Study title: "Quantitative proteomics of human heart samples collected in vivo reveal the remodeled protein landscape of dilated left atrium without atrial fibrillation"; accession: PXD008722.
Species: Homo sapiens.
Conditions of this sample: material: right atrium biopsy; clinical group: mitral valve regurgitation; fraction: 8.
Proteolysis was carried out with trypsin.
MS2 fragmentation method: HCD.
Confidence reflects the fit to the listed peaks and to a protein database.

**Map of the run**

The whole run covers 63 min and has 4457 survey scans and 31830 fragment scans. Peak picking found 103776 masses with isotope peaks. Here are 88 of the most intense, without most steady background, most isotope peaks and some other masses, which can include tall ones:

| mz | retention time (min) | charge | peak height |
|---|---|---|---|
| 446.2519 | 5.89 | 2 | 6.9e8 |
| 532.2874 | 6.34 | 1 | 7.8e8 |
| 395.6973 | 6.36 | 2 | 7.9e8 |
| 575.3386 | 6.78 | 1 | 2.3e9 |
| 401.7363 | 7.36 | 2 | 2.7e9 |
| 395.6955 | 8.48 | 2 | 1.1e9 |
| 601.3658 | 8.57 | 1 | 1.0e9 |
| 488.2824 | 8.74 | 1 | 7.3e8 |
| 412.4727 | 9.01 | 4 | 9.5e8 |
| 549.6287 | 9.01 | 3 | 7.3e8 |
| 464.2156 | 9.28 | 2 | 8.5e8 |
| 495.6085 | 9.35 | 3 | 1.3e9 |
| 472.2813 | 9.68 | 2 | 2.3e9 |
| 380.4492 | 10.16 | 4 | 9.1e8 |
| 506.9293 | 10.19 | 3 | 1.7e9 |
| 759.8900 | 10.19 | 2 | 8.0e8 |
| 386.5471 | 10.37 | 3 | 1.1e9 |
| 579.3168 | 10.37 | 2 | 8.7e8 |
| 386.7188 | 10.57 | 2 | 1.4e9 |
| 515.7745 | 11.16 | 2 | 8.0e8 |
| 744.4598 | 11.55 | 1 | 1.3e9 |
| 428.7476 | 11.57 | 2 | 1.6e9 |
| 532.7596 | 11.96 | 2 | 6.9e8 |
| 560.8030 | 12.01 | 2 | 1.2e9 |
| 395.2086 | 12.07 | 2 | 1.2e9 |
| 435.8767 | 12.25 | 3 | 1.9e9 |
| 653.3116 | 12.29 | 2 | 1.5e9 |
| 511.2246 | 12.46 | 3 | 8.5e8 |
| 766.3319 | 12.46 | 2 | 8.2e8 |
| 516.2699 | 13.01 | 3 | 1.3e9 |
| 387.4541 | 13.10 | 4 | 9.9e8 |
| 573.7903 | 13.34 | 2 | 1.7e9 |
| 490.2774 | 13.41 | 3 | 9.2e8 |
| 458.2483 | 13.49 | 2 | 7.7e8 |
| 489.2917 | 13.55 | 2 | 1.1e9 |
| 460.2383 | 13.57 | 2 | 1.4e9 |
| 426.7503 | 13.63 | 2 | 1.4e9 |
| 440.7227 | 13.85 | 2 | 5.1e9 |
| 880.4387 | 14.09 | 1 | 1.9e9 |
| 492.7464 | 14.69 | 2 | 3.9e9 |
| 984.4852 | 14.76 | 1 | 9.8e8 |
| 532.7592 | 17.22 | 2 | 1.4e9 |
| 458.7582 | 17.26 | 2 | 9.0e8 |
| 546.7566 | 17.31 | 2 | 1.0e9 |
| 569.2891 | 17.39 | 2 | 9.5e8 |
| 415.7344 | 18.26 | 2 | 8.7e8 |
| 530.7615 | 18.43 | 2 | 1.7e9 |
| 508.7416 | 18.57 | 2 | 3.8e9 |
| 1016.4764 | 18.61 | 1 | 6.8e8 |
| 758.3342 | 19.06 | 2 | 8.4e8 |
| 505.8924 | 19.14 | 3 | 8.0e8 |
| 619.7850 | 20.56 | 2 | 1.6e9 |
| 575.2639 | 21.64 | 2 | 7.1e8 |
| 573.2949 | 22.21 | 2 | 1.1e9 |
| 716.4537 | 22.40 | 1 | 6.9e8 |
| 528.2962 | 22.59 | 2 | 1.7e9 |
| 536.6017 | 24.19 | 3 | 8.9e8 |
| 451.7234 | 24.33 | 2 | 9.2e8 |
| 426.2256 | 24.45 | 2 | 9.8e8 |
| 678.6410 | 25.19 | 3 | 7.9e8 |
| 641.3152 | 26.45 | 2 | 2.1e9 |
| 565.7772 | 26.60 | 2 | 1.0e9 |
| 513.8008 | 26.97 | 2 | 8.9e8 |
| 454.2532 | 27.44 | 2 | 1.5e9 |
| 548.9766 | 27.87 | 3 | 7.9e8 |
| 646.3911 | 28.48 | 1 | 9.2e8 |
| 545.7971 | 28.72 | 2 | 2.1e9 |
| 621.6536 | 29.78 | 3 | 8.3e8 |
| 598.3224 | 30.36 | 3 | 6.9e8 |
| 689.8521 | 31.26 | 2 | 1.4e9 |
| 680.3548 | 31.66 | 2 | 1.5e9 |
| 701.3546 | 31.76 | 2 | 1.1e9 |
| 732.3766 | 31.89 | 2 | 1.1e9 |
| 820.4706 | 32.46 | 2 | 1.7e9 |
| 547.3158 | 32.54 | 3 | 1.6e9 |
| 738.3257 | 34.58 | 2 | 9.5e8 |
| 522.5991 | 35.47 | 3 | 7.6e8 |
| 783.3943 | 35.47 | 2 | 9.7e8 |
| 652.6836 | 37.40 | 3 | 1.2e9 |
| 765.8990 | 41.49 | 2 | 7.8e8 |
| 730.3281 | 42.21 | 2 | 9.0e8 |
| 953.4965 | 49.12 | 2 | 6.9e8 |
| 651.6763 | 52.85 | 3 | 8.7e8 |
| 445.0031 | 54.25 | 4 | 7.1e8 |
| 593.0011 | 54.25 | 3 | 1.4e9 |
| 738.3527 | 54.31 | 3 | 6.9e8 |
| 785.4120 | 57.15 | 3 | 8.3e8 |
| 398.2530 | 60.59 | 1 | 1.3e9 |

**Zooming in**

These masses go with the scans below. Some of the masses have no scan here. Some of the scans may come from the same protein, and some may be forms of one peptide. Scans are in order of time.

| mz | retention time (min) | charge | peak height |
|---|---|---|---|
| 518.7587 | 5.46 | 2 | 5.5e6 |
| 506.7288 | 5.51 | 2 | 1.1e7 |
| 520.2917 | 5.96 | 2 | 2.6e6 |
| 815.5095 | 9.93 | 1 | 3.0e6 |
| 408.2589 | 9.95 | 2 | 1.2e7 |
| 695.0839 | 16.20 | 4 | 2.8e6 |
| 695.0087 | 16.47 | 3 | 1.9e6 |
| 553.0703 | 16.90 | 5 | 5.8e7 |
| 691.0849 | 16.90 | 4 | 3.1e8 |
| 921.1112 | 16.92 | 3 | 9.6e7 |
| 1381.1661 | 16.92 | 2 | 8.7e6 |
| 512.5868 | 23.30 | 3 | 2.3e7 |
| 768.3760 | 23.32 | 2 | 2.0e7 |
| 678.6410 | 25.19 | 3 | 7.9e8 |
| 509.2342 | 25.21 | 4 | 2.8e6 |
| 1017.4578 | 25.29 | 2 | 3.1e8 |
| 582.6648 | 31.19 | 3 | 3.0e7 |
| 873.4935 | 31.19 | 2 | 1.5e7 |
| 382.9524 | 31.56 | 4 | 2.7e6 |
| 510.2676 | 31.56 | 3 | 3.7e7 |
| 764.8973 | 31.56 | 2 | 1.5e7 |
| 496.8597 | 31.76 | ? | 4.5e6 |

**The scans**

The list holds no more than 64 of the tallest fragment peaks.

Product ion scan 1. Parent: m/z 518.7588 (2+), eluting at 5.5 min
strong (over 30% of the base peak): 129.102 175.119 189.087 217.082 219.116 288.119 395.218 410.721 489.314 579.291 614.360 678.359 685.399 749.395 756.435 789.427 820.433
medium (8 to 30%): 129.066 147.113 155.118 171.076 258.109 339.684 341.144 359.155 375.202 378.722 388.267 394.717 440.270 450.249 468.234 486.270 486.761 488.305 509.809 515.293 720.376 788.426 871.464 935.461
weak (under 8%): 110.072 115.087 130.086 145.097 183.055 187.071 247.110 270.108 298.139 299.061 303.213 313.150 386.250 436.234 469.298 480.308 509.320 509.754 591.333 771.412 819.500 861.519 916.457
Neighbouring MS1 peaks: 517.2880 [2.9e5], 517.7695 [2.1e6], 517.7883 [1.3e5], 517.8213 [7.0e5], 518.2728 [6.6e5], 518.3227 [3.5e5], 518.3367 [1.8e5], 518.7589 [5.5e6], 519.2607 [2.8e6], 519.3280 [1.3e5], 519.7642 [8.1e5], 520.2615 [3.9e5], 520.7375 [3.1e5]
Fragment annotation:
175.119  y1
187.071  int DA
189.087  a2
217.082  b2
258.109  int DAA
270.108  b3-H2O
288.119  b3
303.213  y2
339.684  y5++
341.144  b4-H2O
359.155  b4
375.202  y6++
378.722  y7-CH4SO++
386.250  y3-CH4SO
410.721  y7++
436.234  y8-CH4SO++
450.249  y3
468.234  y8++
486.761  parent-CH4SO++
509.754  parent-H2O++
515.293  y4-CH4SO
579.291  y4
614.360  y5-CH4SO
678.359  y5
685.399  y6-CH4SO
749.395  y6
756.435  y7-CH4SO
820.433  y7
871.464  y8-CH4SO
935.461  y8
Possible sequences:
#1 TDAAVEM[+15.9949]KR (99%)

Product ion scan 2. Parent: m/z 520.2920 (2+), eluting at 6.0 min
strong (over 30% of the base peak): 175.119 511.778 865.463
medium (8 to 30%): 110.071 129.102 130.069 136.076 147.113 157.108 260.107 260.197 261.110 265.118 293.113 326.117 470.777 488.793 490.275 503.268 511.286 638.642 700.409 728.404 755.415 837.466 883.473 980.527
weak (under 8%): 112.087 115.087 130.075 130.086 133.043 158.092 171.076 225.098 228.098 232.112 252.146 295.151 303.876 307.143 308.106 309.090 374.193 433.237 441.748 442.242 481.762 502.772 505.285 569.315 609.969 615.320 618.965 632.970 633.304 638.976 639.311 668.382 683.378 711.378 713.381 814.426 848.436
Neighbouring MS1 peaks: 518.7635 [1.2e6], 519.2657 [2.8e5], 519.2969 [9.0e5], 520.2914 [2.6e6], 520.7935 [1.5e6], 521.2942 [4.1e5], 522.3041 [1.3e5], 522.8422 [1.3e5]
Fragment annotation:
110.071  Imm-H
112.087  Imm-R-NH3
157.108  y1-H2O
158.092  y1-NH3
175.119  y1
295.151  y2-NH3
433.237  b8++
442.242  y8++
511.286  parent-H2O++
511.778  parent-NH3++
569.315  y5
615.320  b6
668.382  y6
700.409  a7
711.378  b7-NH3
728.404  b7
755.415  y7
837.466  a8
848.436  b8-NH3
865.463  b8
883.473  y8
Possible sequences:
#1 RQSVSGLHR (99%)

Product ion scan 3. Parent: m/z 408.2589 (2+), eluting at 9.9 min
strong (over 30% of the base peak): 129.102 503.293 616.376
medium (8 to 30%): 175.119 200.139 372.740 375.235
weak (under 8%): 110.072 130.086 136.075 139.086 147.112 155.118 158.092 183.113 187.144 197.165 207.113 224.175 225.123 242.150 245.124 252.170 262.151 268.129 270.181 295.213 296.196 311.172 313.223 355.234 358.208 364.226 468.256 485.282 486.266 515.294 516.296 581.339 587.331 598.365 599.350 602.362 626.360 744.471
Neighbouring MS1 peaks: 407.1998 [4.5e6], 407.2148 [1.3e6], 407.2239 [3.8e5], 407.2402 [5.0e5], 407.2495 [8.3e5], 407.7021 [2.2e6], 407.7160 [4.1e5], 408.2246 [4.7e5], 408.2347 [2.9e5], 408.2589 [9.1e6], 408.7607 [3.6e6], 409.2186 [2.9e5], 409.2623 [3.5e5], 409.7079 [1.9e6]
Fragment annotation:
158.092  y1-NH3
175.119  y1
183.113  b2-NH3
200.139  b2
242.150  int LQ
245.124  y2-NH3
262.151  y2
295.213  b3-H2O
296.196  b3-NH3
313.223  b3
355.234  int LQI
358.208  y3-NH3
364.226  y6-NH3++
372.740  y6++
375.235  y3
485.282  y4-H2O
486.266  y4-NH3
503.293  y4
598.365  y5-H2O
599.350  y5-NH3
616.376  y5
744.471  y6
Possible sequences:
#1 AKLQISR (99%)

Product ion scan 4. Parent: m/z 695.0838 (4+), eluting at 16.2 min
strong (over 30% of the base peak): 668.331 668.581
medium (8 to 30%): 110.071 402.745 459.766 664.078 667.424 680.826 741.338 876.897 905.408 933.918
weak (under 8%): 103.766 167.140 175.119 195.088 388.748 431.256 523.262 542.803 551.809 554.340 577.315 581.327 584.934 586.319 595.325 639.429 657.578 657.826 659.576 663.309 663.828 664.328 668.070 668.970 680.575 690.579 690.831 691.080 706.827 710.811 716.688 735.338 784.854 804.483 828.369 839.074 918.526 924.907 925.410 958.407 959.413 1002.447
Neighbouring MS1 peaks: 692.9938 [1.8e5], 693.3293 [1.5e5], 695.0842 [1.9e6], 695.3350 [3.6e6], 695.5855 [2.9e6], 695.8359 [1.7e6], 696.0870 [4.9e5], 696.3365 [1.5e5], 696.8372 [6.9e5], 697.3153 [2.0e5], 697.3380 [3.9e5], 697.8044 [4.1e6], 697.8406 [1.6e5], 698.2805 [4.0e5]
Fragment annotation:
110.071  Imm-H
175.119  y1
402.745  b7++
431.256  b8++
459.766  b9++
523.262  y4
554.340  b5
639.429  a6
663.309  y12++
667.424  b6
690.579  parent-H2O++++
690.831  parent-NH3++++
691.080  parent-NH3++++ 13C
706.827  y13++
804.483  b7
918.526  b9
Possible sequences:
#1 RVLGQLHGGP[+15.9949]SSC[+57.0215]SATGTNRSDQYGR (30%)

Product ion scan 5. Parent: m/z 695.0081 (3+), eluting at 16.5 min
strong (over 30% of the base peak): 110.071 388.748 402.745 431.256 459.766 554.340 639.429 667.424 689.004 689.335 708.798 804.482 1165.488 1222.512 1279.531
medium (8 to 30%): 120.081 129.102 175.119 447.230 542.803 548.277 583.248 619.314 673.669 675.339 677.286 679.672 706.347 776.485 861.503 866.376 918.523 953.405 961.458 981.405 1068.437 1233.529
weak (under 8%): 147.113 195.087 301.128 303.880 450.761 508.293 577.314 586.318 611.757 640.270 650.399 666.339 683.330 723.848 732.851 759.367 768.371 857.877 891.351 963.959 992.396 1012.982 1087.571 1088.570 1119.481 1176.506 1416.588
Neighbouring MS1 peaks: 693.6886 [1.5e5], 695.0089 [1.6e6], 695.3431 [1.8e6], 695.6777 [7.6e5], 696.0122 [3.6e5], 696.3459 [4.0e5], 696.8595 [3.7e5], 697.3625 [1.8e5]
Fragment annotation:
110.071  Imm-H
120.081  b2-NH3++
175.119  y1
195.087  int HG
402.745  b7++
431.256  b8++
447.230  y4
450.761  b9-H2O++
459.766  b9++
508.293  b10++
548.277  y5
554.340  b5
583.248  y11++
611.757  y12++
619.314  y6
639.429  a6
640.270  y13++
650.399  b6-NH3
667.424  b6
689.004  parent-H2O+++
689.335  b13++
706.347  y7
708.798  y14++
723.848  b14-H2O++
732.851  b14++
759.367  b15-H2O++
768.371  b15++
776.485  a7
804.482  b7
857.877  y17++
861.503  b8
866.376  y8
918.523  b9
953.405  y9
963.959  y19++
1068.437  y10
1165.488  y11
1222.512  y12
1279.531  y13
1416.588  y14
Possible sequences:
#1 RVLGQLHGGPS[+27.9949]SC[+57.0215]SATGTNR (60%)
#2 RVLGQLHGGPSS[+27.9949]C[+57.0215]SATGTNR (30%)
Localization is not certain.

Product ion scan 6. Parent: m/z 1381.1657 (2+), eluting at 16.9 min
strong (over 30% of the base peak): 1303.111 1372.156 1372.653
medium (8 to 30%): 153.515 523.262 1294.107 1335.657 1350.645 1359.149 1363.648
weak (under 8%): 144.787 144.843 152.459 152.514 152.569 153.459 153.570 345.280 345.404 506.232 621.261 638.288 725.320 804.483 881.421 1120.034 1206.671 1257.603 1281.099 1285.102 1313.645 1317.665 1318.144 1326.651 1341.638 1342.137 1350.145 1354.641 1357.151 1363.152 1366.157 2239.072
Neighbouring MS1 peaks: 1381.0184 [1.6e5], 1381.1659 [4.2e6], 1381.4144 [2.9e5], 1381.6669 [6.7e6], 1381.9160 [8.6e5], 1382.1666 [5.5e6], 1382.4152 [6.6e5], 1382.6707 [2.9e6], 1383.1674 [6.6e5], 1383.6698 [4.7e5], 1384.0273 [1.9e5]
Fragment annotation:
506.232  y4-NH3
523.262  y4
621.261  y5-NH3
638.288  y5
725.320  y6
804.483  b7
881.421  y7
1120.034  b22++
1285.102  b25-H2O++
1294.107  b25++
1303.111  y25++
1372.156  parent-H2O++
1372.653  parent-NH3++
2239.072  b22
Possible sequences:
#1 RVLGQLHGGPSSC[+57.0215]SATGTNRSDQYGR (90%)

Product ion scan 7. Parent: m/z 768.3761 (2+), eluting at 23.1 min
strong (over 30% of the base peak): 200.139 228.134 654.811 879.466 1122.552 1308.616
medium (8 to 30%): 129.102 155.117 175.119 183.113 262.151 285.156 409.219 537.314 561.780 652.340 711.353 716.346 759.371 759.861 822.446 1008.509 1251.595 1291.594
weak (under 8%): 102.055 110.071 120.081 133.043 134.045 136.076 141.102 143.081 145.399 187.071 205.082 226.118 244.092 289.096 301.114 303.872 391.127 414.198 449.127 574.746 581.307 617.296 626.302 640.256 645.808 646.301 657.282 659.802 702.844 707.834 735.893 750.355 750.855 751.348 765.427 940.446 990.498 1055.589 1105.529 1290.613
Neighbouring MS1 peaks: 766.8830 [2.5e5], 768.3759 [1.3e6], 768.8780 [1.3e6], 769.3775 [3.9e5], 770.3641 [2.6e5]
Fragment annotation:
102.055  Imm-E
120.081  Imm-F
175.119  y1
187.071  int GE
200.139  a2
228.134  b2
244.092  int EN
262.151  y2
285.156  b3
301.114  int GEN
409.219  y3
414.198  b4
537.314  y4
561.780  y10++
617.296  y11-H2O++
626.302  y11++
640.256  b6-NH3
645.808  y12-H2O++
646.301  y12-NH3++
652.340  y5
654.811  y12++
657.282  b6
702.844  y13-NH3++
711.353  y13++
759.371  parent-H2O++
759.861  parent-NH3++
765.427  y6
822.446  y7
879.466  y8
990.498  y9-H2O
1008.509  y9
1105.529  y10-NH3
1122.552  y10
1251.595  y11
1290.613  y12-H2O
1291.594  y12-NH3
1308.616  y12
Possible sequences:
#1 NIGENEGGIDKFSR (99%)

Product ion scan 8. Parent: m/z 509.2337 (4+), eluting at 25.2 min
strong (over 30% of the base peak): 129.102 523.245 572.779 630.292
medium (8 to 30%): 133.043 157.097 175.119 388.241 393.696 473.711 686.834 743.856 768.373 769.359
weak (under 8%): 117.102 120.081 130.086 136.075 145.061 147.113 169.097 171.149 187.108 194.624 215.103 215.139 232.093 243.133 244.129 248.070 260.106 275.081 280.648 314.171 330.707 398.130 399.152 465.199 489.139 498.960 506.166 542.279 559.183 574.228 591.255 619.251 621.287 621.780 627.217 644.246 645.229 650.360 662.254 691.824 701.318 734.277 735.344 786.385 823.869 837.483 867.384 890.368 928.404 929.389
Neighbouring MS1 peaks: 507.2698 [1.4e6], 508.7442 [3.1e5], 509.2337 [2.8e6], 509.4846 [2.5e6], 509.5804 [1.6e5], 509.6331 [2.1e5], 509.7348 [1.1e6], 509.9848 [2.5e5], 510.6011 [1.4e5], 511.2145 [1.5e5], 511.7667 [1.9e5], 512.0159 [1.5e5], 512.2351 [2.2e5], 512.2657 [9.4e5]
Fragment annotation:
129.102  a2
130.086  y3+++
133.043  Imm-C(cam)
145.061  int SG
157.097  b2
169.097  int VS-H2O
175.119  y1
187.108  int VS
194.624  y3++
215.103  int DV
232.093  int SGS
243.133  y4-H2O++
244.129  b3
248.070  int SC[+57.0215]
260.106  int VC[+57.0215]
275.081  int C[+57.0215]N
280.648  y5++
314.171  int DVV
388.241  y3
393.696  y7++
399.152  int PEGD
465.199  y8-NH3++
473.711  y8++
523.245  y9++
542.279  y5-H2O
572.779  y10++
621.287  y11-H2O++
621.780  y11-NH3++
630.292  y11++
644.246  b7-H2O
645.229  b7-NH3
662.254  b7
686.834  y12++
735.344  y13-NH3++
743.856  y13++
768.373  y7-H2O
769.359  y7-NH3
786.385  y7
823.869  y14++
867.384  y15++
890.368  b9
928.404  y8-H2O
929.389  y8-NH3
Possible sequences:
#1 GVSGSC[+57.0215]NIDVVC[+57.0215]PEGDGRR (99%)

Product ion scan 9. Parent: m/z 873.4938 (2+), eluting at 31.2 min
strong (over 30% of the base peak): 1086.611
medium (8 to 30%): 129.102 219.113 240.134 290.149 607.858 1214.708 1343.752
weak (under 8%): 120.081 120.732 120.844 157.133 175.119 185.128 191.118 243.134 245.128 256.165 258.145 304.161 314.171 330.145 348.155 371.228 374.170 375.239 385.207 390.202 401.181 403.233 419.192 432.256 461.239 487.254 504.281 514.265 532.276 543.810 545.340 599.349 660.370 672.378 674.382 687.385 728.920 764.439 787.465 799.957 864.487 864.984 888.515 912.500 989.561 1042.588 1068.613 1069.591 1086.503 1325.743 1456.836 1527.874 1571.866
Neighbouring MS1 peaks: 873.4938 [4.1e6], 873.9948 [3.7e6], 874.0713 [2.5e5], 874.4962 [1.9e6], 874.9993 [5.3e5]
Fragment annotation:
120.081  Imm-F
157.133  int AL-CO
175.119  y1
185.128  int AL
191.118  a2
219.113  b2
240.134  int EK-H2O
243.134  int LE
256.165  int AAL
258.145  int EK
290.149  b3
304.161  y2
314.171  int ALE
371.228  int LEK
375.239  a4
385.207  int AALE
403.233  b4
432.256  y3
504.281  a5
514.265  b5-H2O
532.276  b5
543.810  y9++
545.340  y4
599.349  y10-NH3++
607.858  y10++
660.370  b6
672.378  y11++
674.382  y5
728.920  y12++
764.439  y13++
787.465  y6
799.957  y14++
864.487  parent-H2O++
864.984  parent-NH3++
888.515  y7
989.561  y8
1069.591  y9-NH3
1086.611  y9
1214.708  y10
1325.743  y11-H2O
1343.752  y11
1456.836  y12
1527.874  y13
1571.866  b14
Possible sequences:
#1 FAALEKPTTLELKER (99%)

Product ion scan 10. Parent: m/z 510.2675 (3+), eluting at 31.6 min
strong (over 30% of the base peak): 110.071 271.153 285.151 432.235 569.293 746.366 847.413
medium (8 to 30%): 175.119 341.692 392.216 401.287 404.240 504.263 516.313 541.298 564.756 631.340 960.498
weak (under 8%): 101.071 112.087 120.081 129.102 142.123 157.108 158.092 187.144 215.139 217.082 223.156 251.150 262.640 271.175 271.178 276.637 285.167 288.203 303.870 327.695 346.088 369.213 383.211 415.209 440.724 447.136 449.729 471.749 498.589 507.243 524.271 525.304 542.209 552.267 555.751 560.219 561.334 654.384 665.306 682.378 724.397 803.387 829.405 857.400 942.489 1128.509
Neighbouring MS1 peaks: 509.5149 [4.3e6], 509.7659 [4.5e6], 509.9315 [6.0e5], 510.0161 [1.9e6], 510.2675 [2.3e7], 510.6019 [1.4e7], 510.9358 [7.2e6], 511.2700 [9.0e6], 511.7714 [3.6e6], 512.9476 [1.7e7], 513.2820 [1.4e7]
Fragment annotation:
101.071  Imm-Q
110.071  Imm-H
112.087  Imm-R-NH3
120.081  Imm-F
157.108  y1-H2O
158.092  y1-NH3
175.119  y1
187.144  int LT-CO
215.139  int LT
217.082  int TD
223.156  int HL-CO
251.150  int HL
271.175  y2-NH3
276.637  b4-NH3++
285.151  b4++
285.167  b2
288.203  y2
341.692  b5++
346.088  int DDD
383.211  b6-H2O++
392.216  b6++
401.287  y3
404.240  a3
415.209  b3-NH3
432.235  b3
440.724  b7-H2O++
447.136  int TDDD
449.729  b7++
471.749  y8-H2O++
504.263  parent-H2O+++
507.243  b8++
516.313  y4
541.298  a4
552.267  b4-NH3
555.751  b9-H2O++
564.756  b9++
569.293  b4
631.340  y5
654.384  a5
682.378  b5
746.366  y6
829.405  y7-H2O
847.413  y7
942.489  y8-H2O
960.498  y8
1128.509  b9
Possible sequences:
#1 RQFHLTDDDLLR (99%)

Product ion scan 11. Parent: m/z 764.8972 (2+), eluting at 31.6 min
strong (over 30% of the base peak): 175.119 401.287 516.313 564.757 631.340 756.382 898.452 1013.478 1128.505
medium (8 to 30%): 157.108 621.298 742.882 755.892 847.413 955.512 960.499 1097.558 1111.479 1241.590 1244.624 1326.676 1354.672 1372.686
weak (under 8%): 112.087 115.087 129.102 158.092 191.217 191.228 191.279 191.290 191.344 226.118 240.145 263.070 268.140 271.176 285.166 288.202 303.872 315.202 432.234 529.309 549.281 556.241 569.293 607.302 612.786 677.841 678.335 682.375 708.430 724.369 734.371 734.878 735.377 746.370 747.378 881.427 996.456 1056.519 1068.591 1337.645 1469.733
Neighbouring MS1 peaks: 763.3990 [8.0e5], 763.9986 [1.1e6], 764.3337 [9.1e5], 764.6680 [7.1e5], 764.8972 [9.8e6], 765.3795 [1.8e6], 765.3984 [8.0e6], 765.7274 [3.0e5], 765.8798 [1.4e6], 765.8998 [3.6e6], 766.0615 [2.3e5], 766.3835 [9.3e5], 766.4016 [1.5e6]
The same neutral mass as scan 10, at another charge and at about the same time. Shared peaks include that scan's y1, y2, y3, y4, y5, y6, y7 and y8.
Fragment annotation:
112.087  Imm-R-NH3
157.108  y1-H2O
158.092  y1-NH3
175.119  y1
268.140  b2-NH3
271.176  y2-NH3
285.166  b2
288.202  y2
401.287  y3
432.234  b3
516.313  y4
549.281  y9++
556.241  b9-NH3++
564.757  b9++
569.293  b4
612.786  b10-NH3++
621.298  b10++
631.340  y5
677.841  b11++
678.335  y11-NH3++
682.375  b5
746.370  y6
755.892  parent-H2O++
756.382  parent-NH3++
847.413  y7
881.427  b7-NH3
898.452  b7
960.499  y8
996.456  b8-NH3
1013.478  b8
1097.558  y9
1111.479  b9-NH3
1128.505  b9
1241.590  b10
1244.624  y10
1326.676  a11
1337.645  b11-NH3
1354.672  b11
1372.686  y11
Possible sequences:
#1 RQFHLTDDDLLR (99%)

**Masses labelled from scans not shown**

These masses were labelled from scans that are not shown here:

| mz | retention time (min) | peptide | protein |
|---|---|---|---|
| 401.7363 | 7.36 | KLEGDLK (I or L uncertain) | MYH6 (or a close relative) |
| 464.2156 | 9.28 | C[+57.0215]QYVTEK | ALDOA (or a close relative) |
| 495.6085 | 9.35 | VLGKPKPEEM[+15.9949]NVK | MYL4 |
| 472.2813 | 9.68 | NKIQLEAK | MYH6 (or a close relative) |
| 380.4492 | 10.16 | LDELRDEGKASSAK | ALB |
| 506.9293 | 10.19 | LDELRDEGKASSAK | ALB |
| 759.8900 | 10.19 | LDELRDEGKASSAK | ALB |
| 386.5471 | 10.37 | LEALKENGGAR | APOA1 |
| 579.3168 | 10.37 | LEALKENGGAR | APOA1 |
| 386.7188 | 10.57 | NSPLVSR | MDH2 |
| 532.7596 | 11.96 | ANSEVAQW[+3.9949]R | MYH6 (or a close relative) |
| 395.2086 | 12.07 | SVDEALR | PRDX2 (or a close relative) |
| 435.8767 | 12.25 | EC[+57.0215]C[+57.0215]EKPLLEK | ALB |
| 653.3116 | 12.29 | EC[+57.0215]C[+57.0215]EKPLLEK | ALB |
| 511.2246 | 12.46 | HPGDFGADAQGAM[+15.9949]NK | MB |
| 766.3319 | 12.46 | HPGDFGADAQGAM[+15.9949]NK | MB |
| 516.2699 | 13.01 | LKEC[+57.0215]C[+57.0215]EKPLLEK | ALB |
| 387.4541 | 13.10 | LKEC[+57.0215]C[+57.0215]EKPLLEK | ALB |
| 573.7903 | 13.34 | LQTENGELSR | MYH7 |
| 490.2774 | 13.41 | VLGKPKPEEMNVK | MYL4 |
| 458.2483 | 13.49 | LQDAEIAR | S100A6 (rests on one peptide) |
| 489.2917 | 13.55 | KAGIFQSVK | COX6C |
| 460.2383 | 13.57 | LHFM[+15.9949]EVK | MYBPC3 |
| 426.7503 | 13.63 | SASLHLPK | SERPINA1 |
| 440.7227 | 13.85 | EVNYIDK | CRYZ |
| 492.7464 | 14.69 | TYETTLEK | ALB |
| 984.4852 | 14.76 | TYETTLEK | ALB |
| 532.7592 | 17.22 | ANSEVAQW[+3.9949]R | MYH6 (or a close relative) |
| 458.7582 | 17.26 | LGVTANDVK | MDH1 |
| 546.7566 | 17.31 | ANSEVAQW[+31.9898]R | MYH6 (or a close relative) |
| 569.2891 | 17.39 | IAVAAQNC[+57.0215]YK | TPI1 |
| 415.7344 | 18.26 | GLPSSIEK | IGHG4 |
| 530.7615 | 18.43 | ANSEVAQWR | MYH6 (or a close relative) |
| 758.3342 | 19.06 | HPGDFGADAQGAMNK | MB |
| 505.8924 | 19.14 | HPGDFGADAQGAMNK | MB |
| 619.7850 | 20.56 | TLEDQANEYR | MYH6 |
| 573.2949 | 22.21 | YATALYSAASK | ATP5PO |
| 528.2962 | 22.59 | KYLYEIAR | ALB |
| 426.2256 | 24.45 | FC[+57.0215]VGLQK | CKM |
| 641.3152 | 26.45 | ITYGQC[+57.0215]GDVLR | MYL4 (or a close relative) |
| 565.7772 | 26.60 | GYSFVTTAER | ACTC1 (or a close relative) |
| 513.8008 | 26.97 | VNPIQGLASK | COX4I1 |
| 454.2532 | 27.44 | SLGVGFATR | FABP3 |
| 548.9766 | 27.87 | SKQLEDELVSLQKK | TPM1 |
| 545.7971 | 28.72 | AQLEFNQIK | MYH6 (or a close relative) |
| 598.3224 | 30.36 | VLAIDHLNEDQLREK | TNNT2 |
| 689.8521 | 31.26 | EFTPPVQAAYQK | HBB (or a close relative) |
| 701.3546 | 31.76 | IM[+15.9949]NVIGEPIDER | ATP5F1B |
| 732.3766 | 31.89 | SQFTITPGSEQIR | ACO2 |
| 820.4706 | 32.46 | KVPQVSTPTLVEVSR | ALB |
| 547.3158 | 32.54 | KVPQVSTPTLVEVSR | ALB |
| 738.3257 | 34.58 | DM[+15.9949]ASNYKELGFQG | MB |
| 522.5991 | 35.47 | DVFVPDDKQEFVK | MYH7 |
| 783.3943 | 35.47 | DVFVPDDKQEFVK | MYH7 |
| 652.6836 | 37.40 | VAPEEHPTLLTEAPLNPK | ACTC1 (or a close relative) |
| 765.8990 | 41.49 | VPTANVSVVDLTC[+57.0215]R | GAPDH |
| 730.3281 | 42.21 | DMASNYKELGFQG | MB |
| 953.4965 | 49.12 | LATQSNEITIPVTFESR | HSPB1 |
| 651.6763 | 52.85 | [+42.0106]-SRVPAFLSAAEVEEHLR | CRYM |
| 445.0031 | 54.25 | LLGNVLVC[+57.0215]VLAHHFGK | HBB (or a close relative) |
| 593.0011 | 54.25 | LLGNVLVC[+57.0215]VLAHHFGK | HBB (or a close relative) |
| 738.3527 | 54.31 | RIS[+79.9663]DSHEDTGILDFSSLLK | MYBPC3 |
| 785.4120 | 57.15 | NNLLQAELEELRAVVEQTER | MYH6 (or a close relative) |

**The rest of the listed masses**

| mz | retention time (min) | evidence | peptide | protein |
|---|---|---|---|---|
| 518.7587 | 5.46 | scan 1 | TDAAVEM[+15.9949]KR | DBN1 |
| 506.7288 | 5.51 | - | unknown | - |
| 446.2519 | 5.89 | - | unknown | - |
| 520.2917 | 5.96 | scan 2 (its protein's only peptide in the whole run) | RQSVSGLHR | LRRC47 (rests on one peptide) |
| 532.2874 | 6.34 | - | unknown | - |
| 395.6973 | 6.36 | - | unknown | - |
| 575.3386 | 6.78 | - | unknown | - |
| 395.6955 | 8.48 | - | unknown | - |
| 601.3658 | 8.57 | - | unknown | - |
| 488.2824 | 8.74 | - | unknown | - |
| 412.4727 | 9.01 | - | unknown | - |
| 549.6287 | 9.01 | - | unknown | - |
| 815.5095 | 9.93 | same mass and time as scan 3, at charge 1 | AKLQISR | SPTB |
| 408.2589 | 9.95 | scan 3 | AKLQISR | SPTB |
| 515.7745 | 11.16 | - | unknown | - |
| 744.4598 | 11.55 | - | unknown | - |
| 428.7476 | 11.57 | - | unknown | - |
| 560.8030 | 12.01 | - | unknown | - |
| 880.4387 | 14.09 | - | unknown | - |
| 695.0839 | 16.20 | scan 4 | RVLGQLHGGP[+15.9949]SSC[+57.0215]SATGTNRSDQYGR (only a guess) | Protease 1 (P15636) of Achromobacter lyticus, a contaminant, if the peptide is right |
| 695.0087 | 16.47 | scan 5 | RVLGQLHGGPS[+27.9949]SC[+57.0215]SATGTNR (site uncertain) | Protease 1 (P15636) of Achromobacter lyticus, a contaminant |
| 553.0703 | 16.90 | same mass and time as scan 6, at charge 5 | RVLGQLHGGPSSC[+57.0215]SATGTNRSDQYGR | Protease 1 (P15636) of Achromobacter lyticus, a contaminant |
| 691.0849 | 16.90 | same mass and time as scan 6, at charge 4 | RVLGQLHGGPSSC[+57.0215]SATGTNRSDQYGR | Protease 1 (P15636) of Achromobacter lyticus, a contaminant |
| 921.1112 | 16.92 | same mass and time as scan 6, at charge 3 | RVLGQLHGGPSSC[+57.0215]SATGTNRSDQYGR | Protease 1 (P15636) of Achromobacter lyticus, a contaminant |
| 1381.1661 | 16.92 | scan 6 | RVLGQLHGGPSSC[+57.0215]SATGTNRSDQYGR | Protease 1 (P15636) of Achromobacter lyticus, a contaminant |
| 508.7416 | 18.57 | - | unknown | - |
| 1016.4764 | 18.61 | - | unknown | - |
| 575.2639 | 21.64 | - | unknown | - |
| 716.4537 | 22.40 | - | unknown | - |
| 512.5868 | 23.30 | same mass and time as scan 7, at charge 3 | NIGENEGGIDKFSR | GBE1 |
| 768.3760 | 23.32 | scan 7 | NIGENEGGIDKFSR | GBE1 |
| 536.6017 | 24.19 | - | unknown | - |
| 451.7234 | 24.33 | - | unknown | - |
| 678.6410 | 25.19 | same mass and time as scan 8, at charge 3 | GVSGSC[+57.0215]NIDVVC[+57.0215]PEGDGRR | Protease 1 (P15636) of Achromobacter lyticus, a contaminant |
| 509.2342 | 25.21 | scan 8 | GVSGSC[+57.0215]NIDVVC[+57.0215]PEGDGRR | Protease 1 (P15636) of Achromobacter lyticus, a contaminant |
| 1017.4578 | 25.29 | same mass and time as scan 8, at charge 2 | GVSGSC[+57.0215]NIDVVC[+57.0215]PEGDGRR | Protease 1 (P15636) of Achromobacter lyticus, a contaminant |
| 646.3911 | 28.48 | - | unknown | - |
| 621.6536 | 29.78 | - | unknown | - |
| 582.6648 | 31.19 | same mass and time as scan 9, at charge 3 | FAALEKPTTLELKER | SPTB |
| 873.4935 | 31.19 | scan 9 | FAALEKPTTLELKER | SPTB |
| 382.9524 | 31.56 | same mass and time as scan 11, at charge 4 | RQFHLTDDDLLR | GBE1 |
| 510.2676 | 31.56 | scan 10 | RQFHLTDDDLLR | GBE1 |
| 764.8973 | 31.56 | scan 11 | RQFHLTDDDLLR | GBE1 |
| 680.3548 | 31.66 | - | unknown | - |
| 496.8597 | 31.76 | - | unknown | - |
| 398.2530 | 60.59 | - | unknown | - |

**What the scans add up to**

- Scans 3 and 9: 2 peptides of Spectrin beta chain, erythrocytic (SPTB, P11277). These scans cover residues 1479-1485 and 2065-2079 of its 2137 residues.
- Scans 5, 6 and 8: 3 peptides of Protease 1 (P15636, Achromobacter lyticus), a common contaminant. These scans cover residues 206-224 and 409-434 of its 653 residues. Scan 4 may belong here too.
- Scans 7, 10 and 11: 2 peptides of 1,4-alpha-glucan-branching enzyme (GBE1, Q04446). These scans cover residues 58-71 and 565-576 of its 702 residues.